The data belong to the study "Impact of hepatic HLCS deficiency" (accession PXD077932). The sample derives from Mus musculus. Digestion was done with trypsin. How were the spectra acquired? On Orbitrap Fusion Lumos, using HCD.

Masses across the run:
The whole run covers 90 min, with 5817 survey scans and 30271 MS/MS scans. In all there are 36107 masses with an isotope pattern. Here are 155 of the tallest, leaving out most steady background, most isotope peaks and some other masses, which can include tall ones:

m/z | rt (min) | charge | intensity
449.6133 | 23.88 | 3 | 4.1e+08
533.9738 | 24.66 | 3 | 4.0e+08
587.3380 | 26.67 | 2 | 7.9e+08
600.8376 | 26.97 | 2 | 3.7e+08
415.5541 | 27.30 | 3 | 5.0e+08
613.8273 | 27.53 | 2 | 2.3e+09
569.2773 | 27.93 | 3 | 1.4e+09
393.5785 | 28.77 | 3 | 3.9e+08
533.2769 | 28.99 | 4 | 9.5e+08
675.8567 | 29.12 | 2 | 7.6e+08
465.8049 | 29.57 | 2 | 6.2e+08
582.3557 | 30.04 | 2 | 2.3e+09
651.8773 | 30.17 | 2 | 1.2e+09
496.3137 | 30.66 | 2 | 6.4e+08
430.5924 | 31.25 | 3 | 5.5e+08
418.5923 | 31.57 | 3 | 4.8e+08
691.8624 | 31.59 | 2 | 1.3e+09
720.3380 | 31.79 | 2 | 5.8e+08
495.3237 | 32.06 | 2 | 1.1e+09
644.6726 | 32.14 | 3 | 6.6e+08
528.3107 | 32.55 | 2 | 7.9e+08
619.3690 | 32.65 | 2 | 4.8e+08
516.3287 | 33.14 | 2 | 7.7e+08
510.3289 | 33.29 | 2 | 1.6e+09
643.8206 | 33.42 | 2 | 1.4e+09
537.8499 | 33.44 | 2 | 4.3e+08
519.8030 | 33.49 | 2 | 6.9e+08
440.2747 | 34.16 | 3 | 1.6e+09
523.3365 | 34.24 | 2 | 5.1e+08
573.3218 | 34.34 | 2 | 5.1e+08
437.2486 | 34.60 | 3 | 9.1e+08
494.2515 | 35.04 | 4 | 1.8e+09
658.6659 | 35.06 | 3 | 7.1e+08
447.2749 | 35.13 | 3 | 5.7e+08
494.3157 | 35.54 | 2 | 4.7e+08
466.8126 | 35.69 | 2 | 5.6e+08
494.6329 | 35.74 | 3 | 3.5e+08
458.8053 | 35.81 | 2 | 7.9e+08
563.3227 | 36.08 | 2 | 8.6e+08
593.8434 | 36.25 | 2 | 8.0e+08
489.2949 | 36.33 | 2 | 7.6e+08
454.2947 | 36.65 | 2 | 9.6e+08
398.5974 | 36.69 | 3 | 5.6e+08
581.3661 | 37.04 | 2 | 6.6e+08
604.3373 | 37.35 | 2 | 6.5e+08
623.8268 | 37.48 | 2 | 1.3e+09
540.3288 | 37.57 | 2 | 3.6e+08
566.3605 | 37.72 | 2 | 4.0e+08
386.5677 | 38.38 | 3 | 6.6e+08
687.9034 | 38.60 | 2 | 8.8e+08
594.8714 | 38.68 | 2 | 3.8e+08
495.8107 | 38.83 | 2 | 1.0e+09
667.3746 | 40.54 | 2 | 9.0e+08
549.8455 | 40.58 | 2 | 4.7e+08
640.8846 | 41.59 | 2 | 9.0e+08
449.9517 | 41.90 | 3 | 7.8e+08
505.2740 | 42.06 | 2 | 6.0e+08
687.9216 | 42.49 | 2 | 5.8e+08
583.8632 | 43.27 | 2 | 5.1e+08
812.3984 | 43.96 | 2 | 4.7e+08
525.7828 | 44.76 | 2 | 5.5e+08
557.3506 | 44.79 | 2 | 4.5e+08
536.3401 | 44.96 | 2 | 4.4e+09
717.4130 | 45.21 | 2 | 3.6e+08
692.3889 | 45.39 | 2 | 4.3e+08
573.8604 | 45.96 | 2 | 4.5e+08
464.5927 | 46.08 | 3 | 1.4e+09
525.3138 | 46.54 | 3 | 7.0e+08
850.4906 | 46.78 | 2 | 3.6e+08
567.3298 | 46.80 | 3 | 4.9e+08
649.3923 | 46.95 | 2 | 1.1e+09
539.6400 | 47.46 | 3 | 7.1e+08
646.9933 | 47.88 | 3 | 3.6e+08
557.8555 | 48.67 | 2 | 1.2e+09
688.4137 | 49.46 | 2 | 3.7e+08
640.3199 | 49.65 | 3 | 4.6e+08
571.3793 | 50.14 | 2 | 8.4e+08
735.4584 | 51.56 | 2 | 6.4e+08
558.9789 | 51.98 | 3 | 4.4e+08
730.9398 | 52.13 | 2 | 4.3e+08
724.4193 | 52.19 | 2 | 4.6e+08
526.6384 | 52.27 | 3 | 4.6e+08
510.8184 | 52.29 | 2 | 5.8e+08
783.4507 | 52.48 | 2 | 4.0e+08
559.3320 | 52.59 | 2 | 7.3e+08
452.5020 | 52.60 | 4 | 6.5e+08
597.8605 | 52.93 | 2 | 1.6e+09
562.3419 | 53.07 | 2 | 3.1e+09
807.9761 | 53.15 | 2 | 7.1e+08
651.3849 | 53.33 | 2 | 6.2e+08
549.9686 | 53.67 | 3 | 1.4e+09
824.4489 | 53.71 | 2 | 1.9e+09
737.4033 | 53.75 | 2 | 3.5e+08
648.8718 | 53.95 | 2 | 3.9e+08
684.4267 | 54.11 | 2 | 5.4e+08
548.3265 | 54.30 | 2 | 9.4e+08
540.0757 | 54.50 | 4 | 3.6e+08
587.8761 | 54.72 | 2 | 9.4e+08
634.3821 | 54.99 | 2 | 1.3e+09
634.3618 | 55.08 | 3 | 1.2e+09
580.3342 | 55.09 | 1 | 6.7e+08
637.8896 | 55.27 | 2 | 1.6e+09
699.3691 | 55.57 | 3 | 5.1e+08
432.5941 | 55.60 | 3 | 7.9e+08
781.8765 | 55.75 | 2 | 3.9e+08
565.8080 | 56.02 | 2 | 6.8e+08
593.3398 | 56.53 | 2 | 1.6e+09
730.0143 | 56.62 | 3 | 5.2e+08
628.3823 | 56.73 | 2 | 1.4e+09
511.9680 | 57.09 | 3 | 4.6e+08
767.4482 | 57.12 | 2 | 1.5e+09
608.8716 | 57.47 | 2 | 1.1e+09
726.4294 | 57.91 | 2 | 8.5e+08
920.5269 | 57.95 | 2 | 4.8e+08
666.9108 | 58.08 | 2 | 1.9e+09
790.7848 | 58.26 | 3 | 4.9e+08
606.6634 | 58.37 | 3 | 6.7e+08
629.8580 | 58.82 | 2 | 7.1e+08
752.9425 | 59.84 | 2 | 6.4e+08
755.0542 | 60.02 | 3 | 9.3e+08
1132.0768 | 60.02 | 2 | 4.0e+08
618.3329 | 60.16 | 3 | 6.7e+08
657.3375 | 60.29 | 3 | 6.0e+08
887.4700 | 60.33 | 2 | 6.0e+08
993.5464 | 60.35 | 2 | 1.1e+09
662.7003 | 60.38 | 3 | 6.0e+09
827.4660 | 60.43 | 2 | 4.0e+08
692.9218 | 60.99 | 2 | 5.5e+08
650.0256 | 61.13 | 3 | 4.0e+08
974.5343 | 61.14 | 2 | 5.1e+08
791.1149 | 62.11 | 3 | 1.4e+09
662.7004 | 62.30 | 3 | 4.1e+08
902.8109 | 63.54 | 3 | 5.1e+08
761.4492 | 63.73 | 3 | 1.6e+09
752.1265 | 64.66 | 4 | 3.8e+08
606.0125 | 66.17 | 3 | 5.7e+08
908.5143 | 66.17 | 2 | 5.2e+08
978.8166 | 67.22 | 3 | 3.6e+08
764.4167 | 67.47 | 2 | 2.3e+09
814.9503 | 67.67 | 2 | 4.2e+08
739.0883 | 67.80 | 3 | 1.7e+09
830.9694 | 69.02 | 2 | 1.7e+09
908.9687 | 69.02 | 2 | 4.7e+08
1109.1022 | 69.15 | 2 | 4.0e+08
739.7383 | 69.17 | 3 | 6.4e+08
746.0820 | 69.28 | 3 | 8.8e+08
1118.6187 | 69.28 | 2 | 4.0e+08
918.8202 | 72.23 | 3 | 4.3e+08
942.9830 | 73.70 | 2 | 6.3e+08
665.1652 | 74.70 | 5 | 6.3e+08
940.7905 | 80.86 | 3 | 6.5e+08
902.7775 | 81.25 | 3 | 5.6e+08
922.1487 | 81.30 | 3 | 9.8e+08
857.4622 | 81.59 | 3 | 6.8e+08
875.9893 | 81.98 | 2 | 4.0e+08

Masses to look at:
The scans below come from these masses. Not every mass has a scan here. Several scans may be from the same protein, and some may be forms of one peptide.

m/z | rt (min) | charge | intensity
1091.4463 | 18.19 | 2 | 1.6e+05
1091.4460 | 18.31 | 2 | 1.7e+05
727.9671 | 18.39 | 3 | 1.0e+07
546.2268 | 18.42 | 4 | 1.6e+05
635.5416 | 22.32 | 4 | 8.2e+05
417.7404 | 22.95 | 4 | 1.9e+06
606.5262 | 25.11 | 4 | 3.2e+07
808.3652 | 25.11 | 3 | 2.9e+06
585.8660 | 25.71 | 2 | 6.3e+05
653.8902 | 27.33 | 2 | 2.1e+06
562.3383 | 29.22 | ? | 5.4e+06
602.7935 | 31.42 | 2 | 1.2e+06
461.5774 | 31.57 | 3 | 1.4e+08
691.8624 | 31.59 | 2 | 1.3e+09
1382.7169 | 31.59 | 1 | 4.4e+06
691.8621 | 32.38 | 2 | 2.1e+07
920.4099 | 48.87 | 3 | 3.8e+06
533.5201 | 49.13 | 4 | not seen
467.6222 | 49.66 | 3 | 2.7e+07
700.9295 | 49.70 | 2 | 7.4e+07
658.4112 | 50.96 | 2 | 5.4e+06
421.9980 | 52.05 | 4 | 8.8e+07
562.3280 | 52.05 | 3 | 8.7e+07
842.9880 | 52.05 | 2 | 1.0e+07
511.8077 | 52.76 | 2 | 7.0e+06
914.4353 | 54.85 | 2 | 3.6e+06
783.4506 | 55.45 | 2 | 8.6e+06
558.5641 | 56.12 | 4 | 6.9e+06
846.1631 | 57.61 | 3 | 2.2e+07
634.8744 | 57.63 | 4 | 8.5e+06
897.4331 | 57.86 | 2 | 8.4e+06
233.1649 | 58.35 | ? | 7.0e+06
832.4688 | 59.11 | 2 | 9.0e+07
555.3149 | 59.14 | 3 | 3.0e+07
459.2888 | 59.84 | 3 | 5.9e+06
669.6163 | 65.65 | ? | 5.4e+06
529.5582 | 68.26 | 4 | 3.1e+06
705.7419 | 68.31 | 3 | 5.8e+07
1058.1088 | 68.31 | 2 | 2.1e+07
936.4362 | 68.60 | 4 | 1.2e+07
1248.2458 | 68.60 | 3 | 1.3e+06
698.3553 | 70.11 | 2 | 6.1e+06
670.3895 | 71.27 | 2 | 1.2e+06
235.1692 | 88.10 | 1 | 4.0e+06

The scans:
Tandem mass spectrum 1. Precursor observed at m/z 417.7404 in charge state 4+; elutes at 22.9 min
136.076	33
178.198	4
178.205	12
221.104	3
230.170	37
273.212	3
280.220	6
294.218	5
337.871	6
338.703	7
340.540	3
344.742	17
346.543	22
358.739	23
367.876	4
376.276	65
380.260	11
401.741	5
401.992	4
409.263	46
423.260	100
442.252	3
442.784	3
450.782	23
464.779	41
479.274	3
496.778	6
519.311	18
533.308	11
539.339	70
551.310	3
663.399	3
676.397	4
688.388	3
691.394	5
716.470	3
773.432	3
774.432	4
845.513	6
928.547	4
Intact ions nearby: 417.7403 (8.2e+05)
Best hit: [+229.1629]-K[+229.1629]EEM[+15.9949]HYK[+229.1629] [99%]
Peak labels: 376.276 y1, 539.339 y2, 676.397 y3, 338.703 y3²⁺, 294.218 b1²⁺, 716.470 b2, 358.739 b2²⁺, 845.513 b3, 423.260 b3²⁺, 496.778 b4²⁺, 928.547 b4-CH4SO, 401.741 precursor-CH4SO⁴⁺, 136.076 imm. Y, 230.170 cleaved tag, 401.992 precursor-CH4SO⁴⁺ isotope

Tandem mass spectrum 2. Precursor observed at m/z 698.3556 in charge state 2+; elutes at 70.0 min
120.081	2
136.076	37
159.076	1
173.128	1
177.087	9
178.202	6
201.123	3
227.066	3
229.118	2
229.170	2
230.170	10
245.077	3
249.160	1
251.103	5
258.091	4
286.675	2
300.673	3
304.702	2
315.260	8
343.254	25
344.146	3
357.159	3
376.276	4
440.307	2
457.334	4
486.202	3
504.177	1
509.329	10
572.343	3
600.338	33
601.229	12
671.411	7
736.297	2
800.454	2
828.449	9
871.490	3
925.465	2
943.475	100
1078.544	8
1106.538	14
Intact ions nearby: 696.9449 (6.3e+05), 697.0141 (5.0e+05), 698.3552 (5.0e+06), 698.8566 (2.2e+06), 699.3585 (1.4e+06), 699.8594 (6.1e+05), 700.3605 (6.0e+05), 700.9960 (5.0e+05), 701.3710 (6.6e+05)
Best hit: [+229.1629]-LPC[+57.0215]VEDYLSA [99%]
Peak labels: 177.087 y2, 343.254 b1, 440.307 b2, 600.338 b3, 828.449 b5, 943.475 b6, 1106.538 b7, 159.076 y2-H2O, 925.465 b6-H2O, 315.260 a1, 572.343 a3, 800.454 a5, 1078.544 a7, 173.128 int(LS-CO), 201.123 int(LS), 227.066 int(ED-H2O), 229.118 int(VE), 245.077 int(ED), 258.091 int(PC[+57.0215]), 344.146 int(VED), 357.159 int(PC[+57.0215]V), 486.202 int(PC[+57.0215]VE), 504.177 int(C[+57.0215]VED), 601.229 int(PC[+57.0215]VED), 136.076 imm. Y, 230.170 cleaved tag

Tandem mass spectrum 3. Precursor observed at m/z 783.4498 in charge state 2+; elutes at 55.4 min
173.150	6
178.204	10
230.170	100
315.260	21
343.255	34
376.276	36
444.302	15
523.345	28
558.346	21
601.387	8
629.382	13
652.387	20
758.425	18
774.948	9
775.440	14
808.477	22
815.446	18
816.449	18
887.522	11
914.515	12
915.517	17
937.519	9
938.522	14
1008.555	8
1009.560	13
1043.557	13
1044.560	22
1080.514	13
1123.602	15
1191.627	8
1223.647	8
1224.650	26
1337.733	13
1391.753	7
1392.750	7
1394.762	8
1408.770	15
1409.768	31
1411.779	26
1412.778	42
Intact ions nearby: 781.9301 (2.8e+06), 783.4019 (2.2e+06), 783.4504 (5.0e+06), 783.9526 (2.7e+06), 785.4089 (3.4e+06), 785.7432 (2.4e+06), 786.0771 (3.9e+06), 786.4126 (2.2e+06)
Best hit: [+229.1629]-LTNAEGVEFK[+229.1629] [99%]
Peak labels: 376.276 y1, 523.345 y2, 652.387 y3, 808.477 y5, 937.519 y6, 1008.555 y7, 1223.647 y9, 343.255 b1, 444.302 b2, 558.346 b3, 629.382 b4, 758.425 b5, 815.446 b6, 914.515 b7, 1043.557 b8, 315.260 a1, 601.387 a4, 230.170 cleaved tag, 816.449 b6 isotope

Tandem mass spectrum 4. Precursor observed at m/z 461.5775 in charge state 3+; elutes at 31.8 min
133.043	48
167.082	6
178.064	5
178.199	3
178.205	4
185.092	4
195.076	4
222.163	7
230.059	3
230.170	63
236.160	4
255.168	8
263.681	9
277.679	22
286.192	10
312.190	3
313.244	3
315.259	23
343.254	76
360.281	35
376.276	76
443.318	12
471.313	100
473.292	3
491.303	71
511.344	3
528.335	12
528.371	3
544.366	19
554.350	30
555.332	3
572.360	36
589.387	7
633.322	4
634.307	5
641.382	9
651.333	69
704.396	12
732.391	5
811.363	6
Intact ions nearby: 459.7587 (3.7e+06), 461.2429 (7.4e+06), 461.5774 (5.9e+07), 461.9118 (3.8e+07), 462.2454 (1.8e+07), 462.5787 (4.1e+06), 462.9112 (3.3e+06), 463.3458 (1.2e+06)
Best hit: [+229.1629]-LQTC[+57.0215]C[+57.0215]DK[+229.1629] [99%]
Peak labels: 376.276 y1, 491.303 y2, 651.333 y3, 811.363 y4, 343.254 b1, 471.313 b2, 572.360 b3, 732.391 b4, 473.292 y2-H2O, 633.322 y3-H2O, 634.307 y3-NH3, 554.350 b3-H2O, 555.332 b3-NH3, 315.259 a1, 443.318 a2, 544.366 a3, 704.396 a4, 133.043 imm. C(cam), 230.170 cleaved tag

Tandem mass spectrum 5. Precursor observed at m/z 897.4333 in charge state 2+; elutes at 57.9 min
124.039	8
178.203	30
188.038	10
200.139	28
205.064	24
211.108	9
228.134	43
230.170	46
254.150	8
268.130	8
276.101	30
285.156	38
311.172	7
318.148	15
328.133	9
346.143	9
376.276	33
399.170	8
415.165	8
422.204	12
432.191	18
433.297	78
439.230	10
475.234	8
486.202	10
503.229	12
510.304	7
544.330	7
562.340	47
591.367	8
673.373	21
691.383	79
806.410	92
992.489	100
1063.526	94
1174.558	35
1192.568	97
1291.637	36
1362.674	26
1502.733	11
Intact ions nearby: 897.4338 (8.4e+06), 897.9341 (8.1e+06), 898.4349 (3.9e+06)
Best hit: NLGM[+15.9949]AVEAWDEEGK[+229.1629] [99%]
Peak labels: 376.276 y1, 433.297 y2, 562.340 y3, 691.383 y4, 806.410 y5, 992.489 y6, 1063.526 y7, 1192.568 y8, 1291.637 y9, 1362.674 y10, 228.134 b2, 285.156 b3, 432.191 b4, 503.229 b5, 544.330 y3-H2O, 673.373 y4-H2O, 1174.558 y8-H2O, 1502.733 y12-CH4SO, 211.108 b2-NH3, 268.130 b3-NH3, 415.165 b4-NH3, 439.230 b5-CH4SO, 486.202 b5-NH3, 200.139 a2, 475.234 a5, 205.064 int(GM[+15.9949]), 276.101 int(GM[+15.9949]A), 318.148 int(LGM[+15.9949]), 230.170 cleaved tag

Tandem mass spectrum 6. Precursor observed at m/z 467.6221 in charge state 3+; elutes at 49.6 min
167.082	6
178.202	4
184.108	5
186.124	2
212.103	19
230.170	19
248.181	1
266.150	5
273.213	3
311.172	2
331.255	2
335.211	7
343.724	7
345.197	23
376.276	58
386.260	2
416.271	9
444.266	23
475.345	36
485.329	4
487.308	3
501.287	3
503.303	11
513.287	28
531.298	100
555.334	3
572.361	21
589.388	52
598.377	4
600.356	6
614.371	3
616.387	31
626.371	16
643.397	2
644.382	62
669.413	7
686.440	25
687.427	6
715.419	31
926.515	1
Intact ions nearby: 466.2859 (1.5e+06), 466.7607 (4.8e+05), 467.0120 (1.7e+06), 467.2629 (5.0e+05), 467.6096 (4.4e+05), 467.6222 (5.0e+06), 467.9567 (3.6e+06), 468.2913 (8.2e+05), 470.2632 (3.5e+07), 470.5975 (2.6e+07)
Best hit: [+229.1629]-DVSLAPNVK[+229.1629] [99%]
Peak labels: 376.276 y1, 475.345 y2, 589.388 y3, 686.440 y4, 343.724 y4²⁺, 345.197 b1, 444.266 b2, 531.298 b3, 644.382 b4, 715.419 b5, 926.515 b7, 572.361 y3-NH3, 669.413 y4-NH3, 335.211 y4-NH3²⁺, 513.287 b3-H2O, 626.371 b4-H2O, 416.271 a2, 503.303 a3, 616.387 a4, 687.427 a5, 184.108 int(PN-CO), 212.103 int(PN), 311.172 int(PNV), 230.170 cleaved tag

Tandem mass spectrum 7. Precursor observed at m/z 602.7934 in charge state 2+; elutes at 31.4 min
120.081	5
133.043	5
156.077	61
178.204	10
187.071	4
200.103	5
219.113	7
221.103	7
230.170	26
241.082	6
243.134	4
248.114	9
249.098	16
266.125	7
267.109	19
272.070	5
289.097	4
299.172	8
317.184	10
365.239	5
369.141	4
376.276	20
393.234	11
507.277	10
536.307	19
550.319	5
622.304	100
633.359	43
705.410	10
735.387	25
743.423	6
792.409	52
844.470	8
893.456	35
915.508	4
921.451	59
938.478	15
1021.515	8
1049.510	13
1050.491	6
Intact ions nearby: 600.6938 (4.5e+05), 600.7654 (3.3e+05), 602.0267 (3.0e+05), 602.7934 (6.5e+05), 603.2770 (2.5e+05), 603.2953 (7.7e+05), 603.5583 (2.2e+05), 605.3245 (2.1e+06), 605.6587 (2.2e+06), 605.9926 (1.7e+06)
Best hit: [+229.1629]-YNDLGEQH [99%]
Peak labels: 156.077 y1, 393.234 b1, 507.277 b2, 622.304 b3, 735.387 b4, 792.409 b5, 921.451 b6, 1049.510 b7, 266.125 y2-H2O, 267.109 y2-NH3, 365.239 a1, 893.456 a6, 1021.515 a7, 187.071 int(GE), 230.170 cleaved tag

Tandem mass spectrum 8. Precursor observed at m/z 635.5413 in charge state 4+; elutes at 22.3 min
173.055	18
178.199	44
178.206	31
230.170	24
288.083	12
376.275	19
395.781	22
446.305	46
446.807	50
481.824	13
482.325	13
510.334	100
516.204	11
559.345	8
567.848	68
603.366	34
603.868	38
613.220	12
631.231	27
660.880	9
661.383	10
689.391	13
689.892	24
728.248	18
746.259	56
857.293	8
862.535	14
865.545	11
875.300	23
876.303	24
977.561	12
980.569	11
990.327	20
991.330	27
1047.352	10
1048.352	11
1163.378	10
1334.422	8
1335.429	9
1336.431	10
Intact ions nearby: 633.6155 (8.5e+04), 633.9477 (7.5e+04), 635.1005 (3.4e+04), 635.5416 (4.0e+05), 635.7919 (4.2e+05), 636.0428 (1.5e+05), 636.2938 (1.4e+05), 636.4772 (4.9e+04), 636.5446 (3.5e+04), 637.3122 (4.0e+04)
Best hit: ERDDDDEDGDGDADGATGK[+229.1629]K[+229.1629] [99%]
Peak labels: 376.275 y1, 395.781 y3²⁺, 446.305 y4²⁺, 481.824 y5²⁺, 510.334 y6²⁺, 567.848 y7²⁺, 603.366 y8²⁺, 660.880 y9²⁺, 689.391 y10²⁺, 516.204 b4, 631.231 b5, 746.259 b6, 875.300 b7, 990.327 b8, 1047.352 b9, 1334.422 b12, 613.220 b5-H2O, 728.248 b6-H2O, 857.293 b7-H2O, 173.055 int(DG), 288.083 int(DGD), 230.170 cleaved tag, 446.807 y4²⁺ isotope, 482.325 y5²⁺ isotope, 603.868 y8²⁺ isotope, 661.383 y9²⁺ isotope, 876.303 b7 isotope, 1048.352 b9 isotope, 1335.429 b12 isotope, 1336.431 b12 2nd isotope

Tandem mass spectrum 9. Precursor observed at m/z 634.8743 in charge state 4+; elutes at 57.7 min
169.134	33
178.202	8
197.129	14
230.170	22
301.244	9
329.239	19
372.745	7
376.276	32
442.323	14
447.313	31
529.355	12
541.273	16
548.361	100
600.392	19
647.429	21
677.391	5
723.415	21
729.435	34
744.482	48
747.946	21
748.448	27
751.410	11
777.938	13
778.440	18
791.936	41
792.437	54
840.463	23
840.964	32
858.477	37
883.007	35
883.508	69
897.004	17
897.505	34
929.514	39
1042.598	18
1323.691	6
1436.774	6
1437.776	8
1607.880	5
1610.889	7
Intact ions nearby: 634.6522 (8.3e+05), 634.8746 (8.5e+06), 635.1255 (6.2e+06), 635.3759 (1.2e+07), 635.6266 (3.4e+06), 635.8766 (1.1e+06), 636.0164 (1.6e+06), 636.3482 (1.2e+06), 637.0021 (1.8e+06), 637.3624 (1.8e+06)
Best hit: [+229.1629]-VISAEEALPGRTEPIPVTAK[+229.1629] [99%]
Peak labels: 376.276 y1, 447.313 y2, 548.361 y3, 647.429 y4, 744.482 y5, 372.745 y5²⁺, 747.946 y12²⁺, 329.239 b1, 442.323 b2, 529.355 b3, 600.392 b4, 729.435 b5, 858.477 b6, 929.514 b7, 1042.598 b8, 791.936 b13²⁺, 840.463 b14²⁺, 897.004 b15²⁺, 301.244 a1, 169.134 int(PV-CO), 197.129 int(PV), 541.273 int(PGRTE), 230.170 cleaved tag, 748.448 y12²⁺ isotope, 792.437 b13²⁺ isotope, 840.964 b14²⁺ isotope, 897.505 b15²⁺ isotope

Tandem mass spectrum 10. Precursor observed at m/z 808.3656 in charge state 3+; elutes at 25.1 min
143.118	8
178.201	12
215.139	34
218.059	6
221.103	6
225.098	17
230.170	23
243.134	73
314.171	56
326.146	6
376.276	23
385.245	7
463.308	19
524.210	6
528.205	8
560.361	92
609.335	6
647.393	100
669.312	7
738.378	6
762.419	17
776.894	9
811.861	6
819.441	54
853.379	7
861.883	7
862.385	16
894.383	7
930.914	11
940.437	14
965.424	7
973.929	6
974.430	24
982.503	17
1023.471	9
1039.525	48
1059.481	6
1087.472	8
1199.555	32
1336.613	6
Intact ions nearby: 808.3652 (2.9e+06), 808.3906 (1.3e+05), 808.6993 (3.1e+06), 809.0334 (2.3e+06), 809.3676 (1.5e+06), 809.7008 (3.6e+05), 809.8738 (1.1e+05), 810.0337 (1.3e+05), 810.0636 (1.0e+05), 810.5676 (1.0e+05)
Best hit: LEAVSHTSDM[+15.9949]HC[+57.0215]GYGDSPSK[+229.1629] [99%]
Peak labels: 376.276 y1, 463.308 y2, 560.361 y3, 647.393 y4, 762.419 y5, 819.441 y6, 982.503 y7, 1039.525 y8, 1199.555 y9, 1336.613 y10, 243.134 b2, 314.171 b3, 738.378 b7, 940.437 b9, 1087.472 b10, 1023.471 b10-CH4SO, 215.139 a2, 1059.481 a10, 218.059 int(C[+57.0215]G), 225.098 int(SH), 326.146 int(SHT), 230.170 cleaved tag

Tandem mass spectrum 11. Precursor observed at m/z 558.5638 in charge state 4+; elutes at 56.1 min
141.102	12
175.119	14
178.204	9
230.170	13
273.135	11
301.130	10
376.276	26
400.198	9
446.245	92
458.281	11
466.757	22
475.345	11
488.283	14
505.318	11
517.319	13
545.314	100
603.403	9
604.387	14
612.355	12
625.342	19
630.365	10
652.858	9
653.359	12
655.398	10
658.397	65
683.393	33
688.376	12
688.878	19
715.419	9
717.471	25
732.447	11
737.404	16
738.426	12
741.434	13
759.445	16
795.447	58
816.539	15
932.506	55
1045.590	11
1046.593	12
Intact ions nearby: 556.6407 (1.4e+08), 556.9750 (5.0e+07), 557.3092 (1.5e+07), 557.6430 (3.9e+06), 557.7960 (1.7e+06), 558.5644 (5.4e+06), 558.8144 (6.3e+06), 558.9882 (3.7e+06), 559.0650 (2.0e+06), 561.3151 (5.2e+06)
Best hit: [+229.1629]-TDVLTPAGTTIHGLHALER [99%]
Peak labels: 175.119 y1, 488.283 y4, 625.342 y5, 738.426 y6, 795.447 y7, 932.506 y8, 466.757 y8²⁺, 1045.590 y9, 652.858 y12²⁺, 688.376 y13²⁺, 446.245 b2, 545.314 b3, 658.397 b4, 759.445 b5, 741.434 b5-H2O, 517.319 a3, 230.170 cleaved tag, 653.359 y12²⁺ isotope, 688.878 y13²⁺ isotope, 1046.593 y9 isotope

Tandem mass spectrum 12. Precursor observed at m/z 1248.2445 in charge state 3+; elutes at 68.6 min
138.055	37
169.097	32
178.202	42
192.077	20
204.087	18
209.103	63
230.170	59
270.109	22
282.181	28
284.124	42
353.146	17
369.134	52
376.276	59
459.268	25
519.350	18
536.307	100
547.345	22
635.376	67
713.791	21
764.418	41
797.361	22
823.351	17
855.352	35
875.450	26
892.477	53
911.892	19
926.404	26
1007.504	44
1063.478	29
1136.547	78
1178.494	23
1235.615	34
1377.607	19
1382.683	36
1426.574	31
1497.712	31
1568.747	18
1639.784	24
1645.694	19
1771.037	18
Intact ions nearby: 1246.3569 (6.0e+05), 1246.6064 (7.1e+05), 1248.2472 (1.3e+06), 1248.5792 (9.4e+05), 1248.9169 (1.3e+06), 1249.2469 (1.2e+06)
Best hit: AHC[+57.0215]LSEVEHDTM[+15.9949]PADLPAIAADFVEDQEVC[+57.0215]K[+229.1629] [99%]
Peak labels: 376.276 y1, 536.307 y2, 635.376 y3, 764.418 y4, 892.477 y5, 1007.504 y6, 1136.547 y7, 1235.615 y8, 1382.683 y9, 1497.712 y10, 1568.747 y11, 1639.784 y12, 209.103 b2, 369.134 b3, 797.361 b7, 926.404 b8, 1178.494 b10, 1426.574 b12, 713.791 b12²⁺, 855.352 b15²⁺, 911.892 b16²⁺, 875.450 y5-NH3, 1645.694 b15-CH4SO, 169.097 int(PA), 282.181 int(LPA), 284.124 int(PAD), 230.170 cleaved tag

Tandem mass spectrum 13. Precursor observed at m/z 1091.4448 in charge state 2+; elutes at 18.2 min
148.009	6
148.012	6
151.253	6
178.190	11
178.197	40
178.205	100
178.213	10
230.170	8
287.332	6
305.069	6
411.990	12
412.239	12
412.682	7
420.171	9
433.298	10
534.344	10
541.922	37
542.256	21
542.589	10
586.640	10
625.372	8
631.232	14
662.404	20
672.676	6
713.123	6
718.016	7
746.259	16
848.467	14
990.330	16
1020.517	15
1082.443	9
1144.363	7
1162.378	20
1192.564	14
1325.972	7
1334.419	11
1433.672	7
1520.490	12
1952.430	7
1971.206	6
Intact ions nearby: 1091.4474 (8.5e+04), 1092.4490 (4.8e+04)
Compared with scan 8, this peptide measures about 357.26 Da lighter. The peaks in common include scan 8's b5, b6, b8 and b12.
Best hit: ERDDDDEDGDGDADGATGK[+229.1629] [90%]
Peak labels: 433.298 y2, 534.344 y3, 662.404 y5, 848.467 y7, 1020.517 y9, 1192.564 y11, 631.232 b5, 746.259 b6, 990.330 b8, 1162.378 b10, 1334.419 b12, 1520.490 b14, 1144.363 b10-H2O, 1082.443 precursor-H2O²⁺, 230.170 cleaved tag

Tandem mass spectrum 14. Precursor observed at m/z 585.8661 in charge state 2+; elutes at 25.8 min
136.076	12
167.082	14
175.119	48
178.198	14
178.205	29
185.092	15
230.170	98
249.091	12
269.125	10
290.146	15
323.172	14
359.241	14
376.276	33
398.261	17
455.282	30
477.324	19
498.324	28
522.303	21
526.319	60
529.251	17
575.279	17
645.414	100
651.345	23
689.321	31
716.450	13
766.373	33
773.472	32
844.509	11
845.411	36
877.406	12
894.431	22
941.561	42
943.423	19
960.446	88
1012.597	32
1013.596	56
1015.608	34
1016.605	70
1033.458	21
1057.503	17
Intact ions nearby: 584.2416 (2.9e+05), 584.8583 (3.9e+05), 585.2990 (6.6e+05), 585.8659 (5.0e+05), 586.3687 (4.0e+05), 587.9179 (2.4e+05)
Best hit: [+229.1629]-PAGAPATK[+229.1629] [99%]
Peak labels: 376.276 y1, 477.324 y2, 645.414 y4, 716.450 y5, 773.472 y6, 844.509 y7, 398.261 b2, 455.282 b3, 526.319 b4, 498.324 a4, 230.170 cleaved tag

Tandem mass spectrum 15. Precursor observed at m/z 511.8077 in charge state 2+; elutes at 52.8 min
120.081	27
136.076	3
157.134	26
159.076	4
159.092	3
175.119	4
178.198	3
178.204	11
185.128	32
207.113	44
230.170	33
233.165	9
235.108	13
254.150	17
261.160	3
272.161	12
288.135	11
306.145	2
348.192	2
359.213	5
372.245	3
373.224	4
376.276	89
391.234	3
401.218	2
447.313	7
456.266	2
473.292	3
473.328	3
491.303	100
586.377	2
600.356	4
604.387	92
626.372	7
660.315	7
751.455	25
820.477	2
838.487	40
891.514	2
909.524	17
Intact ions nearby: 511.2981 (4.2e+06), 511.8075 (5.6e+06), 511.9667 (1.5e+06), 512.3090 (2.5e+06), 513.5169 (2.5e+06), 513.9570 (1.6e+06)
Best hit: IASFLDK[+229.1629] [99%]
Peak labels: 376.276 y1, 491.303 y2, 604.387 y3, 751.455 y4, 838.487 y5, 909.524 y6, 185.128 b2, 272.161 b3, 473.292 y2-H2O, 586.377 y3-H2O, 820.477 y5-H2O, 891.514 y6-H2O, 254.150 b3-H2O, 401.218 b4-H2O, 157.134 a2, 159.076 int(AS), 207.113 int(SF-CO), 233.165 int(FL-CO), 235.108 int(SF), 261.160 int(FL), 288.135 int(ASF-H2O), 306.145 int(ASF), 348.192 int(SFL), 120.081 imm. F, 230.170 cleaved tag

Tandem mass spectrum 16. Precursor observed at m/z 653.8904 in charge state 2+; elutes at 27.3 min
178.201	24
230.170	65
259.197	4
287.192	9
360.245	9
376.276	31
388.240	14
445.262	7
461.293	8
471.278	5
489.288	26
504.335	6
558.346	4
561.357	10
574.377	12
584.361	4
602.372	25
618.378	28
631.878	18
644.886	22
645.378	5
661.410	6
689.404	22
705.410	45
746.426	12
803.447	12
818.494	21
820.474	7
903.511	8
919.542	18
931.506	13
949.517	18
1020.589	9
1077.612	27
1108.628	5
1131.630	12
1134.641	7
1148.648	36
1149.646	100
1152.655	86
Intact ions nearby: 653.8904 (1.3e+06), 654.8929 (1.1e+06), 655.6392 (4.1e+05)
Best hit: [+229.1629]-GTTLSGGQK[+229.1629] [99%]
Peak labels: 376.276 y1, 504.335 y2, 561.357 y3, 618.378 y4, 705.410 y5, 818.494 y6, 919.542 y7, 1020.589 y8, 287.192 b1, 388.240 b2, 489.288 b3, 602.372 b4, 689.404 b5, 746.426 b6, 803.447 b7, 931.506 b8, 471.278 b3-H2O, 584.361 b4-H2O, 259.197 a1, 360.245 a2, 461.293 a3, 574.377 a4, 661.410 a5, 903.511 a8, 644.886 precursor-H2O²⁺, 645.378 precursor-NH3²⁺, 230.170 cleaved tag

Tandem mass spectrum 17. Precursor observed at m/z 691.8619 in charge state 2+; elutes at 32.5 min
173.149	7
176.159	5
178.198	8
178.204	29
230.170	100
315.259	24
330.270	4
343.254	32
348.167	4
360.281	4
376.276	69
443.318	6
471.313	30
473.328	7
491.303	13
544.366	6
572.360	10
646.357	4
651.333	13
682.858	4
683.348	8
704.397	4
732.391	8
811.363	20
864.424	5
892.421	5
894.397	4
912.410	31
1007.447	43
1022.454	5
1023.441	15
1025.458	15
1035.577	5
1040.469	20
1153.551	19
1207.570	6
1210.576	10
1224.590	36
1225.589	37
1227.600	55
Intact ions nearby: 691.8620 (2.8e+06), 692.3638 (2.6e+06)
Same neutral mass as scan 4, in a different charge state. The peaks in common include scan 4's b1, b2, b3, b4, y1, y2, y3 and y4.
Best hit: [+229.1629]-LQTC[+57.0215]C[+57.0215]DK[+229.1629] [99%]
Peak labels: 376.276 y1, 491.303 y2, 651.333 y3, 811.363 y4, 912.410 y5, 1040.469 y6, 343.254 b1, 471.313 b2, 572.360 b3, 732.391 b4, 892.421 b5, 1007.447 b6, 894.397 y5-H2O, 1022.454 y6-H2O, 1023.441 y6-NH3, 315.259 a1, 443.318 a2, 544.366 a3, 704.397 a4, 864.424 a5, 682.858 precursor-H2O²⁺, 683.348 precursor-NH3²⁺, 230.170 cleaved tag

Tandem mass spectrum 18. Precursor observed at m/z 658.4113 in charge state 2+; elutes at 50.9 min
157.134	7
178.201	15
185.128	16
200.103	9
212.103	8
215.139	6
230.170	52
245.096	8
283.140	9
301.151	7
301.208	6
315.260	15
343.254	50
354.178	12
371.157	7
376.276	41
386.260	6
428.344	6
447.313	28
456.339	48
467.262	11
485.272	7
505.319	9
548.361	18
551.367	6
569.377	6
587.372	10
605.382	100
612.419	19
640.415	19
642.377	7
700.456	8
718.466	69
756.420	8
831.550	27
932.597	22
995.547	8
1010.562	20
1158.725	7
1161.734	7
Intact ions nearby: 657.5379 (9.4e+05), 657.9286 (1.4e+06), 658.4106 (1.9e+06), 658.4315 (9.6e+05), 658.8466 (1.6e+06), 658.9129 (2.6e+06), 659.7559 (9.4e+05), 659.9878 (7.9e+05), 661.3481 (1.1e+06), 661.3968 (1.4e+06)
Best hit: IAAQTLLGTAK[+229.1629] [99%]
Peak labels: 376.276 y1, 447.313 y2, 548.361 y3, 605.382 y4, 718.466 y5, 831.550 y6, 932.597 y7, 185.128 b2, 485.272 b5, 587.372 y4-H2O, 700.456 y5-H2O, 467.262 b5-H2O, 157.134 a2, 200.103 int(AQ), 215.139 int(TL), 283.140 int(AQT-H2O), 301.151 int(AQT), 230.170 cleaved tag

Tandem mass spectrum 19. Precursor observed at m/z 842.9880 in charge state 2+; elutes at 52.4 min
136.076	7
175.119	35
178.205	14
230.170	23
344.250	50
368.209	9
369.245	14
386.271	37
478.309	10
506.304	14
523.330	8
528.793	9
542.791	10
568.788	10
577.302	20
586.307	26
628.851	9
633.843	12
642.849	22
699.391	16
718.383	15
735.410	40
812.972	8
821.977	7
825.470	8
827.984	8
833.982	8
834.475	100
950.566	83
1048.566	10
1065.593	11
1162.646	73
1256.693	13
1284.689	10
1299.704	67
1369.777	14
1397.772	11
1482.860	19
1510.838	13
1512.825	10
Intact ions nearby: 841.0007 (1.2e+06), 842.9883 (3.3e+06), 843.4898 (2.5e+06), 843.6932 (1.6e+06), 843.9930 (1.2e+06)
Best hit: [+229.1629]-RHPDYSVSLLLR [99%]
Peak labels: 175.119 y1, 950.566 y8, 1065.593 y9, 1162.646 y10, 1299.704 y11, 386.271 b1, 523.330 b2, 735.410 b4, 542.791 b7²⁺, 586.307 b8²⁺, 1284.689 b9, 642.849 b9²⁺, 1397.772 b10, 699.391 b10²⁺, 1048.566 y9-NH3, 506.304 b2-NH3, 718.383 b4-NH3, 577.302 b8-H2O²⁺, 633.843 b9-H2O²⁺, 1256.693 a9, 1369.777 a10, 833.982 precursor-H2O²⁺, 834.475 precursor-NH3²⁺, 136.076 imm. Y, 230.170 cleaved tag

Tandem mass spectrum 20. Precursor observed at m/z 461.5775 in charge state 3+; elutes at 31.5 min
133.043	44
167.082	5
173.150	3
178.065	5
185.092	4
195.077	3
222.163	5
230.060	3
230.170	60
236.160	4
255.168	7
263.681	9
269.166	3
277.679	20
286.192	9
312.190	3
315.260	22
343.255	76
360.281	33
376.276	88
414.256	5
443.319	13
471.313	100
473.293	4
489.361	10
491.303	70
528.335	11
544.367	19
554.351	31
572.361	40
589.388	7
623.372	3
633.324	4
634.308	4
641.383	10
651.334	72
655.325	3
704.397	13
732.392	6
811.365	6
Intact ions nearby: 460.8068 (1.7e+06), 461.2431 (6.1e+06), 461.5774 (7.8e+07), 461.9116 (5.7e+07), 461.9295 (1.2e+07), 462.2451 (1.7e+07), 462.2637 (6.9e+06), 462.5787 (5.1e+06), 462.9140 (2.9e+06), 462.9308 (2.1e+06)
Same precursor as scan 4 and at about the same time. Shared peaks include that scan's b1, b2, b3, b4, y1, y2, y3 and y4.
Best hit: [+229.1629]-LQTC[+57.0215]C[+57.0215]DK[+229.1629] [99%]
Peak labels: 376.276 y1, 491.303 y2, 651.334 y3, 811.365 y4, 343.255 b1, 471.313 b2, 572.361 b3, 732.392 b4, 473.293 y2-H2O, 633.324 y3-H2O, 634.308 y3-NH3, 554.351 b3-H2O, 315.260 a1, 443.319 a2, 544.367 a3, 704.397 a4, 133.043 imm. C(cam), 230.170 cleaved tag

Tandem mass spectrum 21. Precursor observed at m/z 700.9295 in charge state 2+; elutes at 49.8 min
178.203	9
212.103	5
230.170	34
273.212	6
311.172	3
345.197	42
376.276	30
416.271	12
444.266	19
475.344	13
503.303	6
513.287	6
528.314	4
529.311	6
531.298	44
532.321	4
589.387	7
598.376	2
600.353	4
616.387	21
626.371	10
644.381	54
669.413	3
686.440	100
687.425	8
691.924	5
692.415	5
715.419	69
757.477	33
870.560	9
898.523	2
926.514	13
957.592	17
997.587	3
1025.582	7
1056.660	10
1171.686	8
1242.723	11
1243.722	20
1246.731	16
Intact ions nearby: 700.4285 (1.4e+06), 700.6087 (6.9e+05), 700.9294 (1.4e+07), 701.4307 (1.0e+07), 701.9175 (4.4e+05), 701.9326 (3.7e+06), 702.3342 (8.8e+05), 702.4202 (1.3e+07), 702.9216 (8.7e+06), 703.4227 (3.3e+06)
The same neutral mass as scan 6, at another charge and at about the same time. Recurring here: scan 6's b3, b4, b5, b7, y1, y2, y3 and y4.
Best hit: [+229.1629]-DVSLAPNVK[+229.1629] [99%]
Peak labels: 376.276 y1, 475.344 y2, 589.387 y3, 686.440 y4, 757.477 y5, 870.560 y6, 957.592 y7, 1056.660 y8, 345.197 b1, 444.266 b2, 531.298 b3, 644.381 b4, 715.419 b5, 926.514 b7, 1025.582 b8, 669.413 y4-NH3, 513.287 b3-H2O, 626.371 b4-H2O, 416.271 a2, 503.303 a3, 616.387 a4, 687.425 a5, 898.523 a7, 997.587 a8, 691.924 precursor-H2O²⁺, 692.415 precursor-NH3²⁺, 212.103 int(PN), 311.172 int(PNV), 230.170 cleaved tag

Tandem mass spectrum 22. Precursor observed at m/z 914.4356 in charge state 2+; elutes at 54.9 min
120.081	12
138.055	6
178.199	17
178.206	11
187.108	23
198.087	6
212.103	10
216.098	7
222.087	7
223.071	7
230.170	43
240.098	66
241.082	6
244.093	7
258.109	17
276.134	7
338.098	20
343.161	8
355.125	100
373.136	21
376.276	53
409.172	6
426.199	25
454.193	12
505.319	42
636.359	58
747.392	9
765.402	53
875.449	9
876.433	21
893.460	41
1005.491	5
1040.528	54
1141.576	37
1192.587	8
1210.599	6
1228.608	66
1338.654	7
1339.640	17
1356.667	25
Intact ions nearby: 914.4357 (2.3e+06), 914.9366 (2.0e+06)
Best hit: EQDVQSTFQEMEK[+229.1629] [99%]
Peak labels: 376.276 y1, 505.319 y2, 636.359 y3, 765.402 y4, 893.460 y5, 1040.528 y6, 1141.576 y7, 1228.608 y8, 1356.667 y9, 258.109 b2, 373.136 b3, 747.392 y4-H2O, 875.449 y5-H2O, 876.433 y5-NH3, 1210.599 y8-H2O, 1338.654 y9-H2O, 1339.640 y9-NH3, 240.098 b2-H2O, 241.082 b2-NH3, 355.125 b3-H2O, 454.193 b4-H2O, 198.087 int(QS-H2O), 216.098 int(QS), 244.093 int(QD), 276.134 int(FQ), 343.161 int(QDV), 120.081 imm. F, 230.170 cleaved tag

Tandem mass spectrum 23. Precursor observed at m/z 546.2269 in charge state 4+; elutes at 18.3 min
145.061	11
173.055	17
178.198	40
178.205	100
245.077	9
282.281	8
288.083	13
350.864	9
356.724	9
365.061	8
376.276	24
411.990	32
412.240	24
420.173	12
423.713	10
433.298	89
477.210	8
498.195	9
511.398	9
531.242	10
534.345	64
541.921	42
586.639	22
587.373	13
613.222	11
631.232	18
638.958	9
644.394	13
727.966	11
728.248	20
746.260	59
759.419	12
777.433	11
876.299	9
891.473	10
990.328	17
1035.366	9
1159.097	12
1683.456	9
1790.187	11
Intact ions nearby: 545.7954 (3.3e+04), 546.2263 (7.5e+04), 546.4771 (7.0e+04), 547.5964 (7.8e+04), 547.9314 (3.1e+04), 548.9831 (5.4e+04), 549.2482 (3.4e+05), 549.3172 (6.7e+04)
Same neutral mass as scan 13, at another charge and at about the same time. Shared peaks include that scan's b5, b6, b8, y2 and y3.
Best hit: ERDDDDEDGDGDADGATGK[+229.1629] [90%]
Peak labels: 376.276 y1, 433.298 y2, 534.345 y3, 777.433 y6, 631.232 b5, 746.260 b6, 990.328 b8, 587.373 y4-H2O, 644.394 y5-H2O, 759.419 y6-H2O, 498.195 b4-H2O, 613.222 b5-H2O, 728.248 b6-H2O, 727.966 precursor³⁺, 145.061 int(DG-CO), 173.055 int(DG), 245.077 int(DE), 288.083 int(DGD)

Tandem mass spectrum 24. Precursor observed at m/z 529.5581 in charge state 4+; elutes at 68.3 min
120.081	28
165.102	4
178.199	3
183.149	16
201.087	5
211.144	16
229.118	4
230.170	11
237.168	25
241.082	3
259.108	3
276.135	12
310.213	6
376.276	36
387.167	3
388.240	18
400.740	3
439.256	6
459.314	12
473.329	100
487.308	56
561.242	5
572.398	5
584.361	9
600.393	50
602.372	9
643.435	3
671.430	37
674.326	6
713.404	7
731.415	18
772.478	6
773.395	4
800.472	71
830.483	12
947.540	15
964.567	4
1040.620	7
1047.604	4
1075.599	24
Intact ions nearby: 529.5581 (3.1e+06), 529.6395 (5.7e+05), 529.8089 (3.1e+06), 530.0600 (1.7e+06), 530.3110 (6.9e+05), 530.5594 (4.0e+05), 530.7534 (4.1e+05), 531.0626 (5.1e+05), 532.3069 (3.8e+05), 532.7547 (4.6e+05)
Best hit: [+229.1629]-GTVLAEFQPLVEEPK[+229.1629] [99%]
Peak labels: 376.276 y1, 473.329 y2, 237.168 y2²⁺, 602.372 y3, 731.415 y4, 830.483 y5, 1040.620 y7, 388.240 b2, 487.308 b3, 600.393 b4, 671.430 b5, 800.472 b6, 947.540 b7, 1075.599 b8, 584.361 y3-H2O, 713.404 y4-H2O, 459.314 a3, 572.398 a4, 643.435 a5, 772.478 a6, 1047.604 a8, 183.149 int(PL-CO), 201.087 int(AE), 211.144 int(PL), 229.118 int(VE), 276.135 int(FQ), 310.213 int(PLV), 439.256 int(PLVE), 120.081 imm. F, 230.170 cleaved tag

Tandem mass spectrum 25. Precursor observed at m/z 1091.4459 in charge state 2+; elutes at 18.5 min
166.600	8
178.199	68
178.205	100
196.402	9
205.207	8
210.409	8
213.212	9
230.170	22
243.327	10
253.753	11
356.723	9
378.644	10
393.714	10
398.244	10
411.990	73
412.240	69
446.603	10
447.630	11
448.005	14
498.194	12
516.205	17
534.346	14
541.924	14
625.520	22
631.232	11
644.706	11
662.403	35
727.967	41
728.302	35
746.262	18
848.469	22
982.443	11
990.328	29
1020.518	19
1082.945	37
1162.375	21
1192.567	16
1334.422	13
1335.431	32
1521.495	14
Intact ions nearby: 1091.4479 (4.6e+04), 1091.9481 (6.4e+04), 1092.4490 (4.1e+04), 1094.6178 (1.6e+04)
Same neutral mass as scan 23, at another charge and at about the same time. The peaks in common include scan 23's b5, b6, b8 and y3.
Best hit: ERDDDDEDGDGDADGATGK[+229.1629] [90%]
Peak labels: 534.346 y3, 662.403 y5, 848.469 y7, 1020.518 y9, 1192.567 y11, 516.205 b4, 631.232 b5, 746.262 b6, 990.328 b8, 1162.375 b10, 1334.422 b12, 498.194 b4-H2O, 1082.945 precursor-NH3²⁺, 230.170 cleaved tag

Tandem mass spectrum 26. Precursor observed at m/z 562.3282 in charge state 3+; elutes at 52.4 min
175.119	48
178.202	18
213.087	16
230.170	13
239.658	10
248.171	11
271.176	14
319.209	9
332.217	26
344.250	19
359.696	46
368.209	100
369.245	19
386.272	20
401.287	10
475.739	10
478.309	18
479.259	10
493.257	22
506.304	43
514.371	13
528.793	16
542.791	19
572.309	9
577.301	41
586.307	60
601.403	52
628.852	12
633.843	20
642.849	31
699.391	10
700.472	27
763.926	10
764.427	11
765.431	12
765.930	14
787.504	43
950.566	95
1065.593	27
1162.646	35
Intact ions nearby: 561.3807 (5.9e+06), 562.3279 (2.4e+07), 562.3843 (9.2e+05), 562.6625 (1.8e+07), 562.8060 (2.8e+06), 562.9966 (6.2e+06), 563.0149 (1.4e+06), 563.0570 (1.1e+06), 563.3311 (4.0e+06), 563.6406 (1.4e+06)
Same neutral mass as scan 19, in a different charge state and at about the same time. Recurring here: scan 19's b7²⁺, b8²⁺, b9²⁺, b10²⁺, y1, y8, y9 and y10.
Best hit: [+229.1629]-RHPDYSVSLLLR [99%]
Peak labels: 175.119 y1, 401.287 y3, 514.371 y4, 601.403 y5, 700.472 y6, 787.504 y7, 950.566 y8, 1065.593 y9, 1162.646 y10, 386.272 b1, 368.209 b4²⁺, 493.257 b6²⁺, 542.791 b7²⁺, 586.307 b8²⁺, 642.849 b9²⁺, 699.391 b10²⁺, 271.176 y2-NH3, 506.304 b2-NH3, 359.696 b4-NH3²⁺, 577.301 b8-H2O²⁺, 633.843 b9-H2O²⁺, 213.087 int(PD), 230.170 cleaved tag

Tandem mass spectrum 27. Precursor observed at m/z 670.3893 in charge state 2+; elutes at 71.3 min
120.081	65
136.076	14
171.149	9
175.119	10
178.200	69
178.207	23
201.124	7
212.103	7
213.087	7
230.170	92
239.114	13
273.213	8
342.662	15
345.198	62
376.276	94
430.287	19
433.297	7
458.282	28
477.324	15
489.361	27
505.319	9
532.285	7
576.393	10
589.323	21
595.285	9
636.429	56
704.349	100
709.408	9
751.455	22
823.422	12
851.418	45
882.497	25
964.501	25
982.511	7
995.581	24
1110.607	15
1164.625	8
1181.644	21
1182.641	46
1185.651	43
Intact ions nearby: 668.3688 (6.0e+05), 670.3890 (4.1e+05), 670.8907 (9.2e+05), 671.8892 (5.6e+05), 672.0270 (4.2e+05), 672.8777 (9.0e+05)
Best hit: [+229.1629]-DIMDFLK[+229.1629] [99%]
Peak labels: 376.276 y1, 489.361 y2, 636.429 y3, 751.455 y4, 882.497 y5, 995.581 y6, 345.198 b1, 458.282 b2, 589.323 b3, 704.349 b4, 851.418 b5, 964.501 b6, 430.287 a2, 823.422 a5, 120.081 imm. F, 230.170 cleaved tag

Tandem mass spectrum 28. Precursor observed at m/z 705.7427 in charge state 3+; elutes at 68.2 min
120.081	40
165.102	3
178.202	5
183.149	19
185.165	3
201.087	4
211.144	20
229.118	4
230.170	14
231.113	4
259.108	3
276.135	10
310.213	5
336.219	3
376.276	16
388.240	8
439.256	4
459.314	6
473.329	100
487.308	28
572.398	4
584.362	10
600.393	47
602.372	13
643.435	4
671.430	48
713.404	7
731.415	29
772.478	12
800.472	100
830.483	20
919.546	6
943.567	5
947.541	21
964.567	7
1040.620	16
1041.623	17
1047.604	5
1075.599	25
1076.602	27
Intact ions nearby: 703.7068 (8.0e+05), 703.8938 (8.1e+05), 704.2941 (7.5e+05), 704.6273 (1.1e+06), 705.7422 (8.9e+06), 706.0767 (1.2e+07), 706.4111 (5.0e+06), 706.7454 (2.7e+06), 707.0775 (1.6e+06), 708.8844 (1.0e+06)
The same neutral mass as scan 24, at another charge and at about the same time. Recurring here: that scan's b7, b8, y1, y2, y3, y4, y5 and y7.
Best hit: [+229.1629]-GTVLAEFQPLVEEPK[+229.1629] [99%]
Peak labels: 376.276 y1, 473.329 y2, 602.372 y3, 731.415 y4, 830.483 y5, 943.567 y6, 1040.620 y7, 388.240 b2, 487.308 b3, 600.393 b4, 671.430 b5, 800.472 b6, 947.541 b7, 1075.599 b8, 584.362 y3-H2O, 713.404 y4-H2O, 459.314 a3, 572.398 a4, 643.435 a5, 772.478 a6, 919.546 a7, 1047.604 a8, 183.149 int(PL-CO), 201.087 int(AE), 211.144 int(PL), 229.118 int(VE), 276.135 int(FQ), 310.213 int(PLV), 439.256 int(PLVE), 120.081 imm. F, 230.170 cleaved tag, 1041.623 y7 isotope, 1076.602 b8 isotope

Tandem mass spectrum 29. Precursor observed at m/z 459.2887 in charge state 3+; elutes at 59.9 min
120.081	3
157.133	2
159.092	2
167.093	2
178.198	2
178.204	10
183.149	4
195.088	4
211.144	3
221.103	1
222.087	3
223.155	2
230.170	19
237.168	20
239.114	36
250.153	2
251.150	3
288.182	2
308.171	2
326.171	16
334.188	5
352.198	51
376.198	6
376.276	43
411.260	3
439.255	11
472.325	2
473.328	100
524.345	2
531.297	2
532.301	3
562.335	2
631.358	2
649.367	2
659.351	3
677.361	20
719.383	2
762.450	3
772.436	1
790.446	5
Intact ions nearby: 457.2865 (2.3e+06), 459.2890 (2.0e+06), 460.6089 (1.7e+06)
Best hit: THLPIDLLPK[+229.1629] [99%]
Peak labels: 376.276 y1, 473.328 y2, 237.168 y2²⁺, 239.114 b2, 352.198 b3, 562.335 b5, 677.361 b6, 790.446 b7, 221.103 b2-H2O, 334.188 b3-H2O, 659.351 b6-H2O, 772.436 b7-H2O, 649.367 a6, 762.450 a7, 183.149 int(LP-CO), 211.144 int(LP), 223.155 int(HL-CO), 251.150 int(HL), 326.171 int(PID), 439.255 int(LPID), 230.170 cleaved tag

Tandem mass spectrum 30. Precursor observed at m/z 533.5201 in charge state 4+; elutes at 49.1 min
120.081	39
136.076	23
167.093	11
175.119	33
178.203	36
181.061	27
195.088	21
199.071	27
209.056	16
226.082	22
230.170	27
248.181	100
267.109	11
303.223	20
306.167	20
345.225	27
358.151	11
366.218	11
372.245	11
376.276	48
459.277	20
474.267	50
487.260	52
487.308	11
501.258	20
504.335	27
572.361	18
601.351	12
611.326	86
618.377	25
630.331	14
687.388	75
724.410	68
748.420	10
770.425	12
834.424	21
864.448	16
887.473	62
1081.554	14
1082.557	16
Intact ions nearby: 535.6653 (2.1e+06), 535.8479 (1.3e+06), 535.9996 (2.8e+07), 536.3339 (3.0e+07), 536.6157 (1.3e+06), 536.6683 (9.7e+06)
Best hit: [+229.1629]-ENPTTFMGHYLHEVAR [90%]
Peak labels: 175.119 y1, 345.225 y3, 474.267 y4, 611.326 y5, 306.167 y5²⁺, 724.410 y6, 887.473 y7, 1081.554 y9, 358.151 int(GHY), 120.081 imm. F, 136.076 imm. Y, 230.170 cleaved tag, 1082.557 y9 isotope

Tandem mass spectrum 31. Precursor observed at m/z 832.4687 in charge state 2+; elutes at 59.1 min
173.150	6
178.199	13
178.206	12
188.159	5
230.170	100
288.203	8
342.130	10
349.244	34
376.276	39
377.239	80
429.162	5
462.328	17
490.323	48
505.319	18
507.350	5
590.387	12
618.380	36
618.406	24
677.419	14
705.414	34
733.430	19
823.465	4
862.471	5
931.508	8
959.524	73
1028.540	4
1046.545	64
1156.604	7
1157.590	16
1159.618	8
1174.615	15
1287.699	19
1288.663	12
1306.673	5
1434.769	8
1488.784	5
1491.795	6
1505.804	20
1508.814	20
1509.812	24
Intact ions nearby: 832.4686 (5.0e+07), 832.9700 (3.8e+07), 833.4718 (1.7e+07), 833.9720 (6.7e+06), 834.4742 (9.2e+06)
Best hit: [+229.1629]-FIQSPEDLEK[+229.1629] [99%]
Peak labels: 376.276 y1, 505.319 y2, 618.406 y3, 733.430 y4, 862.471 y5, 959.524 y6, 1174.615 y8, 1287.699 y9, 377.239 b1, 490.323 b2, 618.380 b3, 705.414 b4, 931.508 b6, 1046.545 b7, 1159.618 b8, 1288.663 b9, 1156.604 y8-H2O, 1157.590 y8-NH3, 349.244 a1, 462.328 a2, 590.387 a3, 677.419 a4, 823.465 precursor-H2O²⁺, 342.130 int(PED), 429.162 int(SPED), 230.170 cleaved tag

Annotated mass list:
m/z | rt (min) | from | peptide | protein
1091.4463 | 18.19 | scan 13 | ERDDDDEDGDGDADGATGK[+229.1629] | Metap2
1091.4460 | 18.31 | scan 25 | ERDDDDEDGDGDADGATGK[+229.1629] | Metap2
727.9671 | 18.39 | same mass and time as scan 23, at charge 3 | ERDDDDEDGDGDADGATGK[+229.1629] | Metap2
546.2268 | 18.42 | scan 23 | ERDDDDEDGDGDADGATGK[+229.1629] | Metap2
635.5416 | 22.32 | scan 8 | ERDDDDEDGDGDADGATGK[+229.1629]K[+229.1629] | Metap2
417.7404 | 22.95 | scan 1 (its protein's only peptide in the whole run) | [+229.1629]-K[+229.1629]EEM[+15.9949]HYK[+229.1629] | Pcif1 (rests on one peptide)
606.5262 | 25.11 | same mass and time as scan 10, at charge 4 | LEAVSHTSDM[+15.9949]HC[+57.0215]GYGDSPSK[+229.1629] | Cap1
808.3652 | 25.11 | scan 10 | LEAVSHTSDM[+15.9949]HC[+57.0215]GYGDSPSK[+229.1629] | Cap1
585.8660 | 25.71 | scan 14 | [+229.1629]-PAGAPATK[+229.1629] | Srp72
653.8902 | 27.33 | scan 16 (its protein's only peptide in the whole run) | [+229.1629]-GTTLSGGQK[+229.1629] | Abcb8 (rests on one peptide)
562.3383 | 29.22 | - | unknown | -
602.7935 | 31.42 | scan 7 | [+229.1629]-YNDLGEQH | Alb
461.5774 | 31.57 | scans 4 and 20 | [+229.1629]-LQTC[+57.0215]C[+57.0215]DK[+229.1629] | Alb
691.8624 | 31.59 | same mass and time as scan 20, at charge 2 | [+229.1629]-LQTC[+57.0215]C[+57.0215]DK[+229.1629] | Alb
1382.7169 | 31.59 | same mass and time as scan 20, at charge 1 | [+229.1629]-LQTC[+57.0215]C[+57.0215]DK[+229.1629] | Alb
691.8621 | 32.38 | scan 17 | [+229.1629]-LQTC[+57.0215]C[+57.0215]DK[+229.1629] | Alb
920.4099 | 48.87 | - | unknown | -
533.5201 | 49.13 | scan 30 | [+229.1629]-ENPTTFMGHYLHEVAR | Alb
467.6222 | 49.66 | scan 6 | [+229.1629]-DVSLAPNVK[+229.1629] | Ugt3a2 (or a close relative)
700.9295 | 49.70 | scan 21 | [+229.1629]-DVSLAPNVK[+229.1629] | Ugt3a2 (or a close relative)
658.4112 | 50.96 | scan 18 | IAAQTLLGTAK[+229.1629] | Pycr3
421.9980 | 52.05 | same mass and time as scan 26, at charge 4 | [+229.1629]-RHPDYSVSLLLR | Alb
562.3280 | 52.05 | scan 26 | [+229.1629]-RHPDYSVSLLLR | Alb
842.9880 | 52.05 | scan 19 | [+229.1629]-RHPDYSVSLLLR | Alb
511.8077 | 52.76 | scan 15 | IASFLDK[+229.1629] | Sult1b1
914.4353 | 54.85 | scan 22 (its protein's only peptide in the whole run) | EQDVQSTFQEMEK[+229.1629] | Cbr4 (rests on one peptide)
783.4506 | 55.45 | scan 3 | [+229.1629]-LTNAEGVEFK[+229.1629] | Srp72
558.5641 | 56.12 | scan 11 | [+229.1629]-TDVLTPAGTTIHGLHALER | Pycr3
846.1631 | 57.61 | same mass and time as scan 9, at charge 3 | [+229.1629]-VISAEEALPGRTEPIPVTAK[+229.1629] | Msra
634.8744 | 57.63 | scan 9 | [+229.1629]-VISAEEALPGRTEPIPVTAK[+229.1629] | Msra
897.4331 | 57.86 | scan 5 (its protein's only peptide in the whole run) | NLGM[+15.9949]AVEAWDEEGK[+229.1629] | Aacs (rests on one peptide)
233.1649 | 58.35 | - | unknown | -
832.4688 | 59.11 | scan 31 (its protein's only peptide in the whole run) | [+229.1629]-FIQSPEDLEK[+229.1629] | Gsta1 (or a close relative) (rests on one peptide)
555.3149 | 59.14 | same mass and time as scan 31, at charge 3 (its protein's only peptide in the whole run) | [+229.1629]-FIQSPEDLEK[+229.1629] | Gsta1 (or a close relative) (rests on one peptide)
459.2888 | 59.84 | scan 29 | THLPIDLLPK[+229.1629] | Sult1b1
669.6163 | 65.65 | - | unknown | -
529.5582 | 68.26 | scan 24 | [+229.1629]-GTVLAEFQPLVEEPK[+229.1629] | Alb
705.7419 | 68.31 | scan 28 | [+229.1629]-GTVLAEFQPLVEEPK[+229.1629] | Alb
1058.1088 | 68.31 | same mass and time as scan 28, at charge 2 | [+229.1629]-GTVLAEFQPLVEEPK[+229.1629] | Alb
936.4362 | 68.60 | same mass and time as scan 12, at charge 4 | AHC[+57.0215]LSEVEHDTM[+15.9949]PADLPAIAADFVEDQEVC[+57.0215]K[+229.1629] | Alb
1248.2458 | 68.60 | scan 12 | AHC[+57.0215]LSEVEHDTM[+15.9949]PADLPAIAADFVEDQEVC[+57.0215]K[+229.1629] | Alb
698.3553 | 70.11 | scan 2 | [+229.1629]-LPC[+57.0215]VEDYLSA | Alb
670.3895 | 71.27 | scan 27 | [+229.1629]-DIMDFLK[+229.1629] | Ugt3a2
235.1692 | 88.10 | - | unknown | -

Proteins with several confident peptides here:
- Scans 2, 4, 7, 12, 17, 19, 20, 24, 26, 28 and 30: 7 peptides of Albumin (Alb, P07724). These scans cover residues 35-42, 153-168, 299-305, 311-341, 361-372, 395-409 and 470-479 of its 608 residues.
- Scans 3 and 14: 2 peptides of Signal recognition particle subunit SRP72 (Srp72, F8VQC1). These scans cover residues 288-297 and 649-656 of its 671 residues.
- Scans 6, 21 and 27: 2 peptides of UDP-glucuronosyltransferase 3A2 (Ugt3a2, Q8JZZ0). These scans cover residues 128-134 and 339-347 of its 523 residues. 1 of the peptides could also come from a close relative.
- Scans 8, 13, 23 and 25: 2 peptides of Methionine aminopeptidase 2 (Metap2, O08663). These scans cover residues 80-99 of its 478 residues.
- Scans 11 and 18: 2 peptides of Pyrroline-5-carboxylate reductase 3 (Pycr3, Q9DCC4). These scans cover residues 208-218 and 232-250 of its 274 residues.
- Scans 15 and 29: 2 peptides of Sulfotransferase 1B1 (Sult1b1, Q9QWG7). These scans cover residues 108-117 and 208-214 of its 299 residues.